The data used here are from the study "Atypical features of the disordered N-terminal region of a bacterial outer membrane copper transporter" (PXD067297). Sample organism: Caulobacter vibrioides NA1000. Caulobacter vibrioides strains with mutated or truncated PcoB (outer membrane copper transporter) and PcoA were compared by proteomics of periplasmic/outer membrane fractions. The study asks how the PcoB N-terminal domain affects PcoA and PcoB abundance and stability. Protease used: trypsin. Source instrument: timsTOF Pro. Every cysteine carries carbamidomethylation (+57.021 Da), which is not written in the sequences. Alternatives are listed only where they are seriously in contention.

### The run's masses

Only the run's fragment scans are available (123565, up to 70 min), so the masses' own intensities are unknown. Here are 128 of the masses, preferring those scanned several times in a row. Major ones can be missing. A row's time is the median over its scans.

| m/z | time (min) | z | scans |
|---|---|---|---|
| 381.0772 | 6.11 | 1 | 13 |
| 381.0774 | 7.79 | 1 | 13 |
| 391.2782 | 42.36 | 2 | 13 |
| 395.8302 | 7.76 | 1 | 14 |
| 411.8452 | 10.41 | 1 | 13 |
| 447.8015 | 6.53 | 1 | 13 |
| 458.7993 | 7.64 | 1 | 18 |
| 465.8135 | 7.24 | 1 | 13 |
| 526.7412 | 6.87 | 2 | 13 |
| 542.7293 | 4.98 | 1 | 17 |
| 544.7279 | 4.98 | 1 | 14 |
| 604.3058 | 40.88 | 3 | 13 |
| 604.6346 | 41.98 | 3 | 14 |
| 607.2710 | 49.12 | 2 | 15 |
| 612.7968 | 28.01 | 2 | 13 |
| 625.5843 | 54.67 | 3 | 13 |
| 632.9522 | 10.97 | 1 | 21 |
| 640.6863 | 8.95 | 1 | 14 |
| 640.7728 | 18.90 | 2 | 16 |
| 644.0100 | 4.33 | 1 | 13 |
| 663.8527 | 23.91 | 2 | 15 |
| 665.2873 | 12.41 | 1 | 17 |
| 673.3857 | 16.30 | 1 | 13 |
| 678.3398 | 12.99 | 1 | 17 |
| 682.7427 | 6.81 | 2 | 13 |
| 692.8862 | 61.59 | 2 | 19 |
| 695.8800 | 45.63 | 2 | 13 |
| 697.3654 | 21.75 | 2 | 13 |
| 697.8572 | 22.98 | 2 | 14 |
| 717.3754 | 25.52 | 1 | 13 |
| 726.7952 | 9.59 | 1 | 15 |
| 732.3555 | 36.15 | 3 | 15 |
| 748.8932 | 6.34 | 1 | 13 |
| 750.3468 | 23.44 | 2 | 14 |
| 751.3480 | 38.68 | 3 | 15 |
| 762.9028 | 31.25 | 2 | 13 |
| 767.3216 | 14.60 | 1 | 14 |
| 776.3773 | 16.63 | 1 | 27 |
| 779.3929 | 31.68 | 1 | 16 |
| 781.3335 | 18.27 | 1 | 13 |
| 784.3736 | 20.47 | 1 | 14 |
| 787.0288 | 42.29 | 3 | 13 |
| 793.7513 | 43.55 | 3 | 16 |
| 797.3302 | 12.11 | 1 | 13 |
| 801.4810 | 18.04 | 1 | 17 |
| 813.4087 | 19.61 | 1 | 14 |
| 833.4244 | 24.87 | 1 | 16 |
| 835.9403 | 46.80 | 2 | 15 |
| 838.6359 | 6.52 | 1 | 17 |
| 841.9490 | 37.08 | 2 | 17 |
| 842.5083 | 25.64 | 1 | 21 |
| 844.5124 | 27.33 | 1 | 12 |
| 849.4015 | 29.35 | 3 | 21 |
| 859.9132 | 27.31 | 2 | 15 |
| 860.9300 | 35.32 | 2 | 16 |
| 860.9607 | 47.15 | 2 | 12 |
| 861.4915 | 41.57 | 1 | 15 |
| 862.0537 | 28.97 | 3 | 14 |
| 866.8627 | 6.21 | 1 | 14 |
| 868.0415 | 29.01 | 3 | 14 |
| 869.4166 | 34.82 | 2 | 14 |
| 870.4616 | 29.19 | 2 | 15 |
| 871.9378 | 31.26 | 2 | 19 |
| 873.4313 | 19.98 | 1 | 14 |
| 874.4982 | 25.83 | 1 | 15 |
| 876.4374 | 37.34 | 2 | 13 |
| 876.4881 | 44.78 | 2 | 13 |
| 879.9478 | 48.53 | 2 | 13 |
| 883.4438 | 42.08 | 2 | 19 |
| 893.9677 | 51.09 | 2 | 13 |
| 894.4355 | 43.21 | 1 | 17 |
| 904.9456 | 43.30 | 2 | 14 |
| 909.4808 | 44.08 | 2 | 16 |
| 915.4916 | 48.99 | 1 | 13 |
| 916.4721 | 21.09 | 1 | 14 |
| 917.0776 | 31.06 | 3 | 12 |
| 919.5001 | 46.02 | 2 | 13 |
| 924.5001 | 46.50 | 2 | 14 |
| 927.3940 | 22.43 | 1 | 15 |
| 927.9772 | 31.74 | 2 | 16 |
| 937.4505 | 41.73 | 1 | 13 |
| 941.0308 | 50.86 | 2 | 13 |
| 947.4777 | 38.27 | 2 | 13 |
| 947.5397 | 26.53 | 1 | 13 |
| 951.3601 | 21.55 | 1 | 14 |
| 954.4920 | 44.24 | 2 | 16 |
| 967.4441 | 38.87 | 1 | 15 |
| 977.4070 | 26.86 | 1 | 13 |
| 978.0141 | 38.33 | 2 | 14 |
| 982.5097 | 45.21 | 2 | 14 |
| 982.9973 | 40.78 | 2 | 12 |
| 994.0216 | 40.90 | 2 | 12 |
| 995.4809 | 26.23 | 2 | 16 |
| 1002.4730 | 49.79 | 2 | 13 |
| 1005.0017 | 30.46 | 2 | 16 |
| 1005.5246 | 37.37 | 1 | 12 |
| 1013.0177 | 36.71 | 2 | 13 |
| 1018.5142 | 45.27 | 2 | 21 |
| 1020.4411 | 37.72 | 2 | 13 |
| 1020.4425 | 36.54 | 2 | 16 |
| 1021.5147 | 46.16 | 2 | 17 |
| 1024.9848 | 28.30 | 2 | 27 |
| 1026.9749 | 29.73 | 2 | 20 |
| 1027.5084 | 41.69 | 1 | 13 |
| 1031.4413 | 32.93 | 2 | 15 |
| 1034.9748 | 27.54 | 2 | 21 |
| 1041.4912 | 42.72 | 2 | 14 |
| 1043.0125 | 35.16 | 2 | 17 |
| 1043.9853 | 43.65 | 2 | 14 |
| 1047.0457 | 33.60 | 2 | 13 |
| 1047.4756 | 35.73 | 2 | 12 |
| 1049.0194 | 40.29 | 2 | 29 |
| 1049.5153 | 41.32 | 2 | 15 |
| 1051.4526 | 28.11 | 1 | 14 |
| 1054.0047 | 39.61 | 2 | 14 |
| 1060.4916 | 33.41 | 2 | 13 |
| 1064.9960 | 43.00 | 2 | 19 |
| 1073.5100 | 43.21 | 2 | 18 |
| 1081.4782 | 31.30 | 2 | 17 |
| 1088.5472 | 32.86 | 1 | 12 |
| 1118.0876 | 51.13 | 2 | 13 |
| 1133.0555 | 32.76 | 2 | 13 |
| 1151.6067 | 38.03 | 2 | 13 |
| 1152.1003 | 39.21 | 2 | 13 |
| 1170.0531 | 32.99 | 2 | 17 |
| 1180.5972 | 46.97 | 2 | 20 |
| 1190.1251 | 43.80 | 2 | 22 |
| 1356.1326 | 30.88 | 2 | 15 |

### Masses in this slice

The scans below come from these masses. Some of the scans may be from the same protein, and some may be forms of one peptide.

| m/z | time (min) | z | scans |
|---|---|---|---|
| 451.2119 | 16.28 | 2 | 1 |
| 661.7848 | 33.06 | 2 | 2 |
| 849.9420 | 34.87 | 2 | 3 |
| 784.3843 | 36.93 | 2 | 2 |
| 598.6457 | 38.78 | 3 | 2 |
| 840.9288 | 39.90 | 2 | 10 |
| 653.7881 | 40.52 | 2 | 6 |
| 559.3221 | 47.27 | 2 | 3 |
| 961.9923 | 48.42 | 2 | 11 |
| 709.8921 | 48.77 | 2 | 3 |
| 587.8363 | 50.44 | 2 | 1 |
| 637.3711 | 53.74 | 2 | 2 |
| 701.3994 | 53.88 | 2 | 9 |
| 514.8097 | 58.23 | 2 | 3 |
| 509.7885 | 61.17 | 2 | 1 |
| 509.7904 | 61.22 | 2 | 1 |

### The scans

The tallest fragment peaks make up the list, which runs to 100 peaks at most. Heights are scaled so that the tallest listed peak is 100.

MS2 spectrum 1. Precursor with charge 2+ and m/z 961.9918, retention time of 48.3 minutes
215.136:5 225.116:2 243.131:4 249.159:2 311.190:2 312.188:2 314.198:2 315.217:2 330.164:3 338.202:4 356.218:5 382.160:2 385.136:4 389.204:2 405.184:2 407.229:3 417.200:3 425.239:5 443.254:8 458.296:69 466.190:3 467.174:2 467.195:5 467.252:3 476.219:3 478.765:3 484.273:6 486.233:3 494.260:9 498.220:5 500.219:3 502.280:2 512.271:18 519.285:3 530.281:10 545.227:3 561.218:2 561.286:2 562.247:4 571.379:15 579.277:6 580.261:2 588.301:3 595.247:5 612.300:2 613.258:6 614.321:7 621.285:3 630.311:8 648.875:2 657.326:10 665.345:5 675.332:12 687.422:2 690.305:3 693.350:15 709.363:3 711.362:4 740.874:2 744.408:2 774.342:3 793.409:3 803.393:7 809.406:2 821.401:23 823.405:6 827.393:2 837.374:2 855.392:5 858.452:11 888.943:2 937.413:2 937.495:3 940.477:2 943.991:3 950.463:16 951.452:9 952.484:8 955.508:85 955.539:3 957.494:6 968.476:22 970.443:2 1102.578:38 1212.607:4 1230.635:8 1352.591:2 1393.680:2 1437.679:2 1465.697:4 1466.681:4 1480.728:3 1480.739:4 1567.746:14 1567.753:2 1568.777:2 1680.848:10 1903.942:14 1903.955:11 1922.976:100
Fragment annotation: 458.296 [y4]; 571.379 [y5]; 858.452 [y8]; 955.508 [y9]; 1102.578 [y10]; 1230.635 [y11]; 1393.680 [y12]; 1480.728 [y13]; 740.874 [y13++]; 1567.753 [y14]; 1680.848 [y15]; 243.131 [b2]; 356.218 [b3]; 443.254 [b4]; 530.281 [b5]; 693.350 [b6]; 821.401 [b7]; 968.476 [b8]; 1352.591 [b12]; 1465.697 [b13]; 937.495 [y9-H2O]; 1212.607 [y11-H2O]; 888.943 [y16-NH3++]; 338.202 [b3-H2O]; 425.239 [b4-H2O]; 512.271 [b5-H2O]; 675.332 [b6-H2O]; 803.393 [b7-H2O]; 950.463 [b8-H2O]; 951.452 [b8-NH3]; 215.136 [a2]; 793.409 [a7]; 940.477 [a8]; 1437.679 [a13]; 1922.976 [precursor]; 385.136 [internal-PGDD]; 466.190 [internal-SSYQ]; 498.220 [internal-PGDDI]
Sequence: ELLSSYQFPGDDIPITK, probability 99%
Protein: Elongation factor Tu (tufA, Q99QM0)

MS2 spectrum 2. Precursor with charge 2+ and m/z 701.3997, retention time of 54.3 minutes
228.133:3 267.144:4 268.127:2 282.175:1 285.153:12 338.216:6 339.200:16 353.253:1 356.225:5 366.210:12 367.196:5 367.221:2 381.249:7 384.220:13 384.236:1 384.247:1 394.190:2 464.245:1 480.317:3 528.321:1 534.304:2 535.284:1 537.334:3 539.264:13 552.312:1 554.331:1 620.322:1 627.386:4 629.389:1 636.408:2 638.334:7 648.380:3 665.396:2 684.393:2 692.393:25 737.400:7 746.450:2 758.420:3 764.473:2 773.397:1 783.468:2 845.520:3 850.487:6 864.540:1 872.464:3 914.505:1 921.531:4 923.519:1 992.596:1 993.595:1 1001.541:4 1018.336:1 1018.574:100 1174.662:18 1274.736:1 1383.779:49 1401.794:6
Fragment annotation: 539.264 [y4]; 638.334 [y5]; 737.400 [y6]; 850.487 [y7]; 921.531 [y8]; 1018.574 [y9]; 1174.662 [y11]; 228.133 [b2]; 285.153 [b3]; 384.220 [b4]; 552.312 [b6]; 665.396 [b7]; 764.473 [b8]; 1001.541 [y9-NH3]; 267.144 [b3-H2O]; 268.127 [b3-NH3]; 366.210 [b4-H2O]; 367.196 [b4-NH3]; 464.245 [b5-NH3]; 534.304 [b6-H2O]; 535.284 [b6-NH3]; 648.380 [b7-NH3]; 746.450 [b8-H2O]; 845.520 [b9-H2O]; 992.596 [b10-H2O]; 993.595 [b10-NH3]; 692.393 [precursor-H2O++]; 1401.794 [precursor]; 381.249 [internal-VPAL]; 480.317 [internal-PALVV]; 627.386 [internal-PALVVF]
Sequence: QVGVPALVVFMNK, probability 99%
Protein: Elongation factor Tu (tufA, Q99QM0)

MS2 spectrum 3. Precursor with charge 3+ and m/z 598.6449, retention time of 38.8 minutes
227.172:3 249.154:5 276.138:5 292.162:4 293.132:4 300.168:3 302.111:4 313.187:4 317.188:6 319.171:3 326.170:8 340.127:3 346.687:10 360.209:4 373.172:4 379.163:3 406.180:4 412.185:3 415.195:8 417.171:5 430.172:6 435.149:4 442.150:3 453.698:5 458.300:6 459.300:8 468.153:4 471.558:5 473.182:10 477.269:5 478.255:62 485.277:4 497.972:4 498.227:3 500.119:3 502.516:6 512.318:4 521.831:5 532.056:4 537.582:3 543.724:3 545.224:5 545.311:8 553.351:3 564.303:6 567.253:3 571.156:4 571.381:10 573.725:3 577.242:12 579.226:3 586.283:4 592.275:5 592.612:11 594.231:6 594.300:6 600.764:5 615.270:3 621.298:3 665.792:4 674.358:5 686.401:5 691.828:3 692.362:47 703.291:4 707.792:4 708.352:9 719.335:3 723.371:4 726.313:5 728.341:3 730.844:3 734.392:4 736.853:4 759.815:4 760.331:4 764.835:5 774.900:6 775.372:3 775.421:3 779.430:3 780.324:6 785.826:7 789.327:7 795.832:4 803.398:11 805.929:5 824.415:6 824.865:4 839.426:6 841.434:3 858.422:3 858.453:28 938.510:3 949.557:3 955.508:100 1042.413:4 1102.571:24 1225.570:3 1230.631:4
Against scan 1, this peptide measures about 129.06 Da lighter. The peaks in common include that scan's y4, y5, y8, y9, y10 and y11. Moved by the same mass: scan 1's b6 to 564.303 (b5 here), b7 to 692.362 (b6 here), b8 to 839.426 (b7 here).
Fragment annotation: 458.300 [y4]; 571.381 [y5]; 686.401 [y6]; 858.453 [y8]; 955.508 [y9]; 478.255 [y9++]; 1102.571 [y10]; 1230.631 [y11]; 227.172 [b2]; 564.303 [b5]; 692.362 [b6]; 839.426 [b7]; 841.434 [y8-NH3]; 775.372 [y14-H2O++]; 674.358 [b6-H2O]; 326.170 [internal-DIP]
Sequence: LLSSYQFPGDDIPITK, probability 99%
Protein: Elongation factor Tu (tufA, Q99QM0)

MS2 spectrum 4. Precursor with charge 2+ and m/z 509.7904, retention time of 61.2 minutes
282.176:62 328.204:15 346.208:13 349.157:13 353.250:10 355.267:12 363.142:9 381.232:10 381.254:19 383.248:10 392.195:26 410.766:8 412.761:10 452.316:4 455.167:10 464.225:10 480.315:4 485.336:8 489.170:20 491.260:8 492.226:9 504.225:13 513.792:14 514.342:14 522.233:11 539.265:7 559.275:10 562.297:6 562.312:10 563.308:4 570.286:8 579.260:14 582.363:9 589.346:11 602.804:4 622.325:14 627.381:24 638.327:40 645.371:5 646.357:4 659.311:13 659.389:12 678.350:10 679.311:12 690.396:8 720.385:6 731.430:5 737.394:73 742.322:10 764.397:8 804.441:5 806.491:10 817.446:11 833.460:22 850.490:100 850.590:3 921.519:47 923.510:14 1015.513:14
Compared with scan 2, this peptide measures about 383.22 Da lighter. Recurring here: that scan's y4, y5, y6, y7 and y8. Moved by the same mass: that scan's b7 to 282.176 (b3 here), b8 to 381.254 (b4 here).
Fragment annotation: 392.195 [y3]; 539.265 [y4]; 638.327 [y5]; 737.394 [y6]; 850.490 [y7]; 921.519 [y8]; 282.176 [b3]; 381.254 [b4]; 480.315 [b5]; 627.381 [b6]; 522.233 [y4-NH3]; 720.385 [y6-NH3]; 833.460 [y7-NH3]; 346.208 [internal-VVF]; 492.226 [internal-VFMN]
Sequence: PALVVFMNK, probability 99%
Protein: Elongation factor Tu (tufA, Q99QM0)

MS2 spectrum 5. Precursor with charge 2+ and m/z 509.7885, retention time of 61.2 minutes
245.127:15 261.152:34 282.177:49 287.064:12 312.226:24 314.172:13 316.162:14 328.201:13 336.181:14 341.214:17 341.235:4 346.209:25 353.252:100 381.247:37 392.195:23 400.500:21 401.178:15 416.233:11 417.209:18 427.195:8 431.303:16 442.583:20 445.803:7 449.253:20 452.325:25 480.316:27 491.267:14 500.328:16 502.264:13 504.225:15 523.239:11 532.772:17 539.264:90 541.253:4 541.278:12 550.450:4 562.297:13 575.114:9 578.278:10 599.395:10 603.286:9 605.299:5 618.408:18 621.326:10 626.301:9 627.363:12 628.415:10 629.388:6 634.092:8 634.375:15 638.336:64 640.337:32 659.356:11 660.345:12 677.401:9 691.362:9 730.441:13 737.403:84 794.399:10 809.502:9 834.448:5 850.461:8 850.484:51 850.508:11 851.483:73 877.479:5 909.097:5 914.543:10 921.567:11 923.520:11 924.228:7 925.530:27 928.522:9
The same precursor as scan 4 and at about the same time. Shared peaks include scan 4's b3, b4, b5, y3, y4, y5, y6 and y7.
Fragment annotation: 261.152 [y2]; 392.195 [y3]; 539.264 [y4]; 638.336 [y5]; 737.403 [y6]; 850.484 [y7]; 282.177 [b3]; 381.247 [b4]; 480.316 [b5]; 353.252 [a4]; 452.325 [a5]; 312.226 [internal-LVV]; 346.209 [internal-VVF]
Sequence: PALVVFMNK, probability 99%
Protein: Elongation factor Tu (tufA, Q99QM0)

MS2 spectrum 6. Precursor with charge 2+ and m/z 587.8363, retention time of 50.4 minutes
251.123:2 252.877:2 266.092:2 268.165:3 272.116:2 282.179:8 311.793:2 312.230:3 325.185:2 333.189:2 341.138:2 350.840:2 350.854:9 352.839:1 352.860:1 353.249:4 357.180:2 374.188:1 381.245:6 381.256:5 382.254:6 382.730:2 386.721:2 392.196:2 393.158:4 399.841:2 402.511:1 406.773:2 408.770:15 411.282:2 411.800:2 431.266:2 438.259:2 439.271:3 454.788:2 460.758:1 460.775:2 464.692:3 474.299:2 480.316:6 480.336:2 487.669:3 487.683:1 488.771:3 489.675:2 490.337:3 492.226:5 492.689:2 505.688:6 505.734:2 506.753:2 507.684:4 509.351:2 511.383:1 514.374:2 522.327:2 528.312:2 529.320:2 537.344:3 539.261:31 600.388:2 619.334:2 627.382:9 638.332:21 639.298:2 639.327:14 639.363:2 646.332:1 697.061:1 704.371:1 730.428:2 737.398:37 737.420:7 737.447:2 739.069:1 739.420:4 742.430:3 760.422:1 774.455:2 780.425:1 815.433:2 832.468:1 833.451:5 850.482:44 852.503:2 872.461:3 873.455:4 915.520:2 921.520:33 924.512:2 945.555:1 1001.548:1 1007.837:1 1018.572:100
Compared with scan 4, this peptide measures about 156.09 Da heavier. The peaks in common include that scan's y3, y4, y5, y6, y7 and y8. Shifted by that mass: that scan's b4 to 537.344 (b6 here).
Fragment annotation: 392.196 [y3]; 539.261 [y4]; 638.332 [y5]; 737.398 [y6]; 850.482 [y7]; 921.520 [y8]; 1018.572 [y9]; 325.185 [b4]; 537.344 [b6]; 833.451 [y7-NH3]; 1001.548 [y9-NH3]; 268.165 [internal-VPA]; 282.179 [internal-PAL]; 312.230 [internal-LVV]; 381.245 [internal-VPAL]; 393.158 [internal-FMN]; 480.316 [internal-PALVV]; 492.226 [internal-VFMN]; 627.382 [internal-PALVVF]
Sequence: GVPALVVFMNK, probability 99%
Protein: Elongation factor Tu (tufA, Q99QM0)

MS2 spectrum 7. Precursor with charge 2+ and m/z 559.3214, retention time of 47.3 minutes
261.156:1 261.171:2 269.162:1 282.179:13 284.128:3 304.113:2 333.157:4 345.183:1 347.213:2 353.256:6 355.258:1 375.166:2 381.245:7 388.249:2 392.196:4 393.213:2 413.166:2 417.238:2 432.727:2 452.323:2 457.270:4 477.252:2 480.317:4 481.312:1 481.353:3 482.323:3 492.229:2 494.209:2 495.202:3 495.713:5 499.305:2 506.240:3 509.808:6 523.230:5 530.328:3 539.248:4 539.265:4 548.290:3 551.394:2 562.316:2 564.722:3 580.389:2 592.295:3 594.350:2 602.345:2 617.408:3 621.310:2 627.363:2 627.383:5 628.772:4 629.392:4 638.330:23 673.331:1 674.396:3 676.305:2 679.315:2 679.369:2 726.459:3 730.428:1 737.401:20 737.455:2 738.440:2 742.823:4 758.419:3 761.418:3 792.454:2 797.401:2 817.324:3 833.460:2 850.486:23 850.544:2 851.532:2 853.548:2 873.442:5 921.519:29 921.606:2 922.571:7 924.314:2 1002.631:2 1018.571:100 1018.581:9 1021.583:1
Compared with scan 6, this peptide measures about 57.03 Da lighter. Shared peaks include scan 6's y3, y4, y5, y6, y7, y8 and y9. Moved by the same mass: scan 6's b6 to 480.317 (b5 here).
Fragment annotation: 261.156 [y2]; 392.196 [y3]; 539.265 [y4]; 638.330 [y5]; 737.401 [y6]; 850.486 [y7]; 921.519 [y8]; 1018.571 [y9]; 381.245 [b4]; 480.317 [b5]; 726.459 [b7]; 375.166 [y3-NH3]; 621.310 [y5-NH3]; 833.460 [y7-NH3]; 417.238 [y7-NH3++]; 353.256 [a4]; 452.323 [a5]; 282.179 [internal-PAL]; 477.252 [internal-VVFM]; 492.229 [internal-VFMN]; 627.383 [internal-PALVVF]
Sequence: VPALVVFMNK, probability 99%
Protein: Elongation factor Tu (tufA, Q99QM0)

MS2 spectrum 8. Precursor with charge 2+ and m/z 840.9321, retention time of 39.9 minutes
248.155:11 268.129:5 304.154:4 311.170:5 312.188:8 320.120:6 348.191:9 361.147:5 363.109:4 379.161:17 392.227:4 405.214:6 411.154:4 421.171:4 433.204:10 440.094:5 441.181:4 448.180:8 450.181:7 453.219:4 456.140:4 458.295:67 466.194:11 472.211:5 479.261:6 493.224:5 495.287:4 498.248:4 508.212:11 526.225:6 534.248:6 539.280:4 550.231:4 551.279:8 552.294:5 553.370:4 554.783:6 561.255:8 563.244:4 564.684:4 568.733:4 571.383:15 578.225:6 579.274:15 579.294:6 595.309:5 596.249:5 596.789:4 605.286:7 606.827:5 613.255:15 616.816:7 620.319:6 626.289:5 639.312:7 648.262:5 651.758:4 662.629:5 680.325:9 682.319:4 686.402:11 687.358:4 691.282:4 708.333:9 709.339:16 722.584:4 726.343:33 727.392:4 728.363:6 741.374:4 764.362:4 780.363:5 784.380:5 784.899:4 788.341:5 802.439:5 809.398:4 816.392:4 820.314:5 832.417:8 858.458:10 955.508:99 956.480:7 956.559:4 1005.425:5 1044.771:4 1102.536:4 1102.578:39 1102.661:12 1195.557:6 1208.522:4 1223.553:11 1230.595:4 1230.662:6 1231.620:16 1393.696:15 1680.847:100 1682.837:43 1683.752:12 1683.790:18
Compared with scan 3, the neutral mass is about 113.06 Da lighter. Recurring here: that scan's y4, y5, y6, y8, y9 and y10.
Fragment annotation: 458.295 [y4]; 571.383 [y5]; 686.402 [y6]; 858.458 [y8]; 955.508 [y9]; 1102.578 [y10]; 1393.696 [y12]; 784.380 [y14++]; 579.274 [b5]; 726.343 [b6]; 1223.553 [b11]; 553.370 [y5-H2O]; 433.204 [b4-H2O]; 708.333 [b6-H2O]; 551.279 [a5]; 1195.557 [a11]; 832.417 [precursor-NH3++]; 1680.847 [precursor]; 361.147 [internal-SYQ-H2O]; 379.161 [internal-SYQ]; 466.194 [internal-SSYQ]; 526.225 [internal-SYQF]
Sequence: LSSYQFPGDDIPITK, probability 99%
Protein: Elongation factor Tu (tufA, Q99QM0)

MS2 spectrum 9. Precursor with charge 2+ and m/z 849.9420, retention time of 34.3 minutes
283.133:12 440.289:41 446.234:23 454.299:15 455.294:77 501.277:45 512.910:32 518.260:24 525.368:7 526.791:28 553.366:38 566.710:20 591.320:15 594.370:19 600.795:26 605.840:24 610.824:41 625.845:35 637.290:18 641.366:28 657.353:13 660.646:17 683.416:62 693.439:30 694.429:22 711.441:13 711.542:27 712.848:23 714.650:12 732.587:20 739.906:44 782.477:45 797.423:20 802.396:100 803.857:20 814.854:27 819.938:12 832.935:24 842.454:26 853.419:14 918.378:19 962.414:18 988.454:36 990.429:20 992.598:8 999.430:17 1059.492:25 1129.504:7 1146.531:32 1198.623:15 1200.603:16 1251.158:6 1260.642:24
Fragment annotation: 501.277 [y4]; 802.396 [y7]; 988.454 [y9]; 1059.492 [y10]; 1146.531 [y11]; 454.299 [b5]; 553.366 [b6]; 711.441 [b8]; 782.477 [b9]; 1198.623 [b13]; 853.419 [y8-CH4SO]; 1129.504 [y11-NH3]; 693.439 [b8-H2O]
Sequence: GAILVVSAADGPM(ox)PQTR, probability 85% or anything else, probability 15%
Protein: Elongation factor Tu (tufA, Q99QM0)

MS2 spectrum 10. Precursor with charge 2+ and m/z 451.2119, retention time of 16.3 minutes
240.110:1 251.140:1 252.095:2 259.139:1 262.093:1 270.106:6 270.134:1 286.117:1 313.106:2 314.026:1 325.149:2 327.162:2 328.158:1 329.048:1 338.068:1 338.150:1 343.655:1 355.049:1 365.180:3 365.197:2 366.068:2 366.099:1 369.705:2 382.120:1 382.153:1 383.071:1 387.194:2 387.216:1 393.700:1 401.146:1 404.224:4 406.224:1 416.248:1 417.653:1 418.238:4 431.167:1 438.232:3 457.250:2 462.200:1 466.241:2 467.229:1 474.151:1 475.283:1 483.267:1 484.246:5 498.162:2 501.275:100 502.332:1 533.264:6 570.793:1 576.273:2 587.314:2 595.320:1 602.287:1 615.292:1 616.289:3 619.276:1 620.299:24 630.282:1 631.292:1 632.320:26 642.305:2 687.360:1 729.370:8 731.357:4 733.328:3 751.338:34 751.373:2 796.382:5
Fragment annotation: 404.224 [y3]; 501.275 [y4]; 251.140 [y4++]; 632.320 [y5]; 729.370 [y6]; 393.700 [y7++]; 270.106 [b3]; 401.146 [b4]; 259.139 [y2-NH3]; 387.194 [y3-NH3]; 483.267 [y4-H2O]; 484.246 [y4-NH3]; 615.292 [y5-NH3]; 252.095 [b3-H2O]
Sequence: DGPMPQTR, probability 99%
Protein: Elongation factor Tu (tufA, Q99QM0)

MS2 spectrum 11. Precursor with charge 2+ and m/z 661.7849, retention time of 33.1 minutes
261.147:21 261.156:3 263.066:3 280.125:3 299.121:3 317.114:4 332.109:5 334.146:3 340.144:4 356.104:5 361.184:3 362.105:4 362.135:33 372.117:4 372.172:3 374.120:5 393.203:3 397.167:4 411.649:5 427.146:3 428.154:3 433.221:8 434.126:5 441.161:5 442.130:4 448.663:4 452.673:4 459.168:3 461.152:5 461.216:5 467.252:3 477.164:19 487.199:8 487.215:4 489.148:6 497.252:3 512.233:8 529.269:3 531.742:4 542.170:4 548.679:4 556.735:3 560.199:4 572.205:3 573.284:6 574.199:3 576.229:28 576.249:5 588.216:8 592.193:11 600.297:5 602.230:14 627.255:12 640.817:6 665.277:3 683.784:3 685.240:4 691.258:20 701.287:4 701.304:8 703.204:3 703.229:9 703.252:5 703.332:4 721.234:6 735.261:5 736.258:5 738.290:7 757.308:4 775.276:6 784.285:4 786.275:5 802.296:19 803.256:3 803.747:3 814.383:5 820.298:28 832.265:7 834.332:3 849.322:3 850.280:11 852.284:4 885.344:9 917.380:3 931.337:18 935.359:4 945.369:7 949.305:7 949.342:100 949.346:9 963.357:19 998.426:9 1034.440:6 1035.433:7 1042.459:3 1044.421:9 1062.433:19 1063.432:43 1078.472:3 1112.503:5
Fragment annotation: 261.147 [y2]; 362.135 [b3]; 461.216 [b4]; 576.229 [b5]; 691.258 [b6]; 820.298 [b7]; 949.346 [b8]; 1062.433 [b9]; 512.233 [b5-CH4SO]; 802.296 [b7-H2O]; 885.344 [b8-CH4SO]; 931.337 [b8-H2O]; 998.426 [b9-CH4SO]; 1044.421 [b9-H2O]; 334.146 [a3]; 1034.440 [a9]; 374.120 [internal-DEE]; 459.168 [internal-VDDE]; 477.164 [internal-DM(ox)VD]; 489.148 [internal-DDEE]
Sequence: VDM(ox)VDDEELLE, probability 99%
Protein: Elongation factor Tu (tufA, Q99QM0)

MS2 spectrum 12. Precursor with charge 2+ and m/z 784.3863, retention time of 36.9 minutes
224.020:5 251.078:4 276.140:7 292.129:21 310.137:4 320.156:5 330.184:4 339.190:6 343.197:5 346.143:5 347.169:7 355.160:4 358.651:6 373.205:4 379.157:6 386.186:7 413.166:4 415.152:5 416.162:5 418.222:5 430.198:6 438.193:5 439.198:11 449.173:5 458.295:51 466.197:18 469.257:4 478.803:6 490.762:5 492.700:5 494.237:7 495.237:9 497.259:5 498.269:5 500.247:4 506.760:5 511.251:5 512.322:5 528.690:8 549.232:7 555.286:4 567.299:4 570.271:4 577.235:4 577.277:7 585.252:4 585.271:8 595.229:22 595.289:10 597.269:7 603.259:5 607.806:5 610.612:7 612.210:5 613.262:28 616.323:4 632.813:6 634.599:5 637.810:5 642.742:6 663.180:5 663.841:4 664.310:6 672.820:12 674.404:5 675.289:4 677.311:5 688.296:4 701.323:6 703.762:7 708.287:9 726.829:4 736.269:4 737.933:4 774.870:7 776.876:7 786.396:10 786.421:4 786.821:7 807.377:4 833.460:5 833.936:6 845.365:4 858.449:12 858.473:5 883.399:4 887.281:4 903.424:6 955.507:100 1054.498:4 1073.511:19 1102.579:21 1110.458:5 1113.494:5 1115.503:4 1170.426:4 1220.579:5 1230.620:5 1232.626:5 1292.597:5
Relative to scan 8, the neutral mass is about 113.09 Da lighter. Shared peaks include that scan's y4, y8, y9 and y10. Moved by the same mass: that scan's b6 to 613.262 (b5 here), b11 to 1110.458 (b10 here).
Fragment annotation: 458.295 [y4]; 858.449 [y8]; 955.507 [y9]; 1102.579 [y10]; 1230.620 [y11]; 466.197 [b4]; 613.262 [b5]; 1110.458 [b10]; 469.257 [y9-H2O++]; 449.173 [b4-NH3]; 310.137 [a3]; 379.157 [internal-SYQ]; 439.198 [internal-YQF]
Sequence: SSYQFPGDDIPITK, probability 75% or anything else, probability 25%
Protein: Elongation factor Tu (tufA, Q99QM0), if the peptide is right

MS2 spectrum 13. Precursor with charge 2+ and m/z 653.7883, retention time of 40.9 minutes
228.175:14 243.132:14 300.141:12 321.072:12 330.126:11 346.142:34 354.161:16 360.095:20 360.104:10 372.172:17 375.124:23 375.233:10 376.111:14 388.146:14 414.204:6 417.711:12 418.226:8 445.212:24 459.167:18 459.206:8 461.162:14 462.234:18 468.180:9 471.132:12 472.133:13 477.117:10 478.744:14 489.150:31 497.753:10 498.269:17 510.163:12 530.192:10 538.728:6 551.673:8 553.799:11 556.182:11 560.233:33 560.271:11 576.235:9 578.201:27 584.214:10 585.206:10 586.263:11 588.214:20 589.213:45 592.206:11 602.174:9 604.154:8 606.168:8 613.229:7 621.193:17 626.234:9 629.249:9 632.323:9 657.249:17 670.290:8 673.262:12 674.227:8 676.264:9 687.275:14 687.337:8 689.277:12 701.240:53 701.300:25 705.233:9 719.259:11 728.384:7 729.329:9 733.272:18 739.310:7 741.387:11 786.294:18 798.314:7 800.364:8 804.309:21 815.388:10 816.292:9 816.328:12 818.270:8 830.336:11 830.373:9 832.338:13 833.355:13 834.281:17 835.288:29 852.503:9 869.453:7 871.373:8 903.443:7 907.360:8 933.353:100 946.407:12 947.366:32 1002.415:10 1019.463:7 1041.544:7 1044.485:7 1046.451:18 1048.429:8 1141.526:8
Against scan 11, the neutral mass is about 15.99 Da lighter. Shifted by that mass: scan 11's b3 to 346.142, b4 to 445.212, b5 to 560.233, b7 to 804.309, b8 to 933.353.
Fragment annotation: 632.323 [y5]; 346.142 [b3]; 445.212 [b4]; 560.233 [b5]; 804.309 [b7]; 933.353 [b8]; 1046.451 [b9]; 243.132 [y2-H2O]; 729.329 [y6-H2O]; 657.249 [b6-H2O]; 786.294 [b7-H2O]; 1141.526 [b10-H2O]; 360.104 [internal-DDE]; 489.150 [internal-DDEE]
Sequence: VDMVDDEELLE, probability 99%
Protein: Elongation factor Tu (tufA, Q99QM0)

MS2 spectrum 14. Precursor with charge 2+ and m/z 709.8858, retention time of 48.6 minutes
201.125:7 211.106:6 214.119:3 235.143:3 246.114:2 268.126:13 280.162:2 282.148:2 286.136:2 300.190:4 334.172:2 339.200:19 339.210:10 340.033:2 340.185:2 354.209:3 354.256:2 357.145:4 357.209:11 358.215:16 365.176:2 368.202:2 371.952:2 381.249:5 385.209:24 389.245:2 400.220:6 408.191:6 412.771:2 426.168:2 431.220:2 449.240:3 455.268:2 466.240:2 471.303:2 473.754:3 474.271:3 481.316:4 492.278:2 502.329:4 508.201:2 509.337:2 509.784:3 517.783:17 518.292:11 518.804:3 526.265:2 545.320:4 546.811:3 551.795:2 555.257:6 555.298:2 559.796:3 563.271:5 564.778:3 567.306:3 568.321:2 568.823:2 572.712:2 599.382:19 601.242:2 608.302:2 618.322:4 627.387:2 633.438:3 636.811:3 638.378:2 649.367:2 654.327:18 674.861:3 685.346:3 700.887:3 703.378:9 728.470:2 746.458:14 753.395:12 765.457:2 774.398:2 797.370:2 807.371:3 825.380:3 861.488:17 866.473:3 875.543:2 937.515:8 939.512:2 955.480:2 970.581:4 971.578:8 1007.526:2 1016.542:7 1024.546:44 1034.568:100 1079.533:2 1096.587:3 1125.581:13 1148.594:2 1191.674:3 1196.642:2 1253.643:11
Fragment annotation: 408.191 [y3]; 555.257 [y4]; 654.327 [y5]; 753.395 [y6]; 866.473 [y7]; 937.515 [y8]; 1034.568 [y9]; 517.783 [y9++]; 286.136 [b3]; 385.209 [b4]; 765.457 [b8]; 211.106 [b2-H2O]; 268.126 [b3-H2O]; 201.125 [a2]; 357.209 [a4]; 700.887 [precursor-H2O++]; 381.249 [internal-VPAL]; 627.387 [internal-PALVVF]
Sequence: Q(deam)VGVPALVVFM(ox)NK, probability 99%
Protein: Elongation factor Tu (tufA, Q99QM0)

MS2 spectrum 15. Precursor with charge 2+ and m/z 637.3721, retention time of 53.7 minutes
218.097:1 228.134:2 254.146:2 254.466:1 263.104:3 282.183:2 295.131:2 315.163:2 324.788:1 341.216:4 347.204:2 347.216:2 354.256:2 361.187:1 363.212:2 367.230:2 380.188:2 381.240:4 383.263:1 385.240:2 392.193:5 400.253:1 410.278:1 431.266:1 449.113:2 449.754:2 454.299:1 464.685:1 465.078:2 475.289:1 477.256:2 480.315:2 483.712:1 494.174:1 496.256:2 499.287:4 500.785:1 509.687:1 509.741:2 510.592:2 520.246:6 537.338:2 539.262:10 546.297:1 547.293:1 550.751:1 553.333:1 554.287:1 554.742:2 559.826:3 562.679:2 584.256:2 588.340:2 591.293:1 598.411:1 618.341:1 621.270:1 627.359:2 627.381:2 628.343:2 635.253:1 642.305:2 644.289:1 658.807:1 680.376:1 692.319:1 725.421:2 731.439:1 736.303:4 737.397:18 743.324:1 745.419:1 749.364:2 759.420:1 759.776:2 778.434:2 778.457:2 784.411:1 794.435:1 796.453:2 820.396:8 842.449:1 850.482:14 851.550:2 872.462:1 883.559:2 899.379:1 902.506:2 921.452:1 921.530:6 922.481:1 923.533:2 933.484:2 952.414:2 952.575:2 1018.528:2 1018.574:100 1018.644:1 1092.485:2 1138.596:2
Relative to scan 6, this peptide measures about 99.07 Da heavier. The peaks in common include scan 6's y3, y4, y6, y7, y8 and y9.
Fragment annotation: 392.193 [y3]; 539.262 [y4]; 737.397 [y6]; 850.482 [y7]; 921.530 [y8]; 1018.574 [y9]; 537.338 [b6]; 383.263 [internal-ALVV]; 480.315 [internal-PALVV]; 627.381 [internal-PALVVF]
Sequence: VGVPALVVFMNK, probability 99%
Protein: Elongation factor Tu (tufA, Q99QM0)

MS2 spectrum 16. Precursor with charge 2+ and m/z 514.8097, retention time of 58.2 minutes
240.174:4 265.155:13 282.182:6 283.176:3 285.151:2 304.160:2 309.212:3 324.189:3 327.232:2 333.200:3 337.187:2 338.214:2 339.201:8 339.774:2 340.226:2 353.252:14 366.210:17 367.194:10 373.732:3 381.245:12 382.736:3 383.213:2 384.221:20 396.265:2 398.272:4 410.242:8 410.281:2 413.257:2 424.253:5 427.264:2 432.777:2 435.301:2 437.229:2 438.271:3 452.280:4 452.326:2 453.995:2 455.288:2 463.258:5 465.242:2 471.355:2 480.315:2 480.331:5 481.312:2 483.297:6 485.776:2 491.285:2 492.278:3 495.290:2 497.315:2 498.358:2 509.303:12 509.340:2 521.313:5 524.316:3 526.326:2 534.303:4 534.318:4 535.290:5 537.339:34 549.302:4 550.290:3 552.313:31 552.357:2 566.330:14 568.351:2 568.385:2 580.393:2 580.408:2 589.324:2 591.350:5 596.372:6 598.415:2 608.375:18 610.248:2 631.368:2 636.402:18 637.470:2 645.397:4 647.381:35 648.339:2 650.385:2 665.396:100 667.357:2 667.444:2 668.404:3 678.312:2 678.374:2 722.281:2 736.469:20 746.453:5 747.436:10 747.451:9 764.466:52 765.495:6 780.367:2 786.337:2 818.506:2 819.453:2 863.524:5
Against scan 2, the neutral mass is about 373.18 Da lighter. Recurring here: that scan's b3, b4, b6, b7 and b8. Shifted by that mass: scan 2's y5 to 265.155 (y2 here), y9 to 645.397 (y6 here).
Fragment annotation: 265.155 [y2]; 645.397 [y6]; 285.151 [b3]; 384.221 [b4]; 552.313 [b6]; 665.396 [b7]; 764.466 [b8]; 863.524 [b9]; 366.210 [b4-H2O]; 367.194 [b4-NH3]; 463.258 [b5-H2O]; 534.303 [b6-H2O]; 535.290 [b6-NH3]; 647.381 [b7-H2O]; 746.453 [b8-H2O]; 747.436 [b8-NH3]; 524.316 [a6]; 736.469 [a8]; 282.182 [internal-PAL]; 480.315 [internal-PALVV]
Sequence: QVGVPALVVF, probability 99%
Protein: Elongation factor Tu (tufA, Q99QM0)

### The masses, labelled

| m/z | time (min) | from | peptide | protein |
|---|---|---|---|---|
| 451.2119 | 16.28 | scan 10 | DGPMPQTR | tufA |
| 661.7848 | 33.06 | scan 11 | VDM(ox)VDDEELLE | tufA |
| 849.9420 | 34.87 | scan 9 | GAILVVSAADGPM(ox)PQTR | tufA |
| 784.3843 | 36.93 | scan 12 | SSYQFPGDDIPITK (uncertain) | tufA, if the peptide is right |
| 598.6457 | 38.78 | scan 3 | LLSSYQFPGDDIPITK | tufA |
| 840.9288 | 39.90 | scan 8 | LSSYQFPGDDIPITK | tufA |
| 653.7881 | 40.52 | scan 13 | VDMVDDEELLE | tufA |
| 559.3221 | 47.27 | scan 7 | VPALVVFMNK | tufA |
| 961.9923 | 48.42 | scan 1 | ELLSSYQFPGDDIPITK | tufA |
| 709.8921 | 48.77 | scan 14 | Q(deam)VGVPALVVFM(ox)NK | tufA |
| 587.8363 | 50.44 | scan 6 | GVPALVVFMNK | tufA |
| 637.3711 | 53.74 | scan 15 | VGVPALVVFMNK | tufA |
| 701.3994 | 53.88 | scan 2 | QVGVPALVVFMNK | tufA |
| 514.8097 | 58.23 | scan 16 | QVGVPALVVF | tufA |
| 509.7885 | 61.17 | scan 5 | PALVVFMNK | tufA |
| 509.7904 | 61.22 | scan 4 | PALVVFMNK | tufA |

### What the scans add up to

- Scans 1, 2, 3, 4, 5, 6, 7, 8, 9, 10, 11, 13, 14, 15 and 16: 12 peptides of Elongation factor Tu (tufA, Q99QM0). These scans cover residues 101-117, 125-148 and 156-172 of its 396 residues. Scan 12 may belong here too.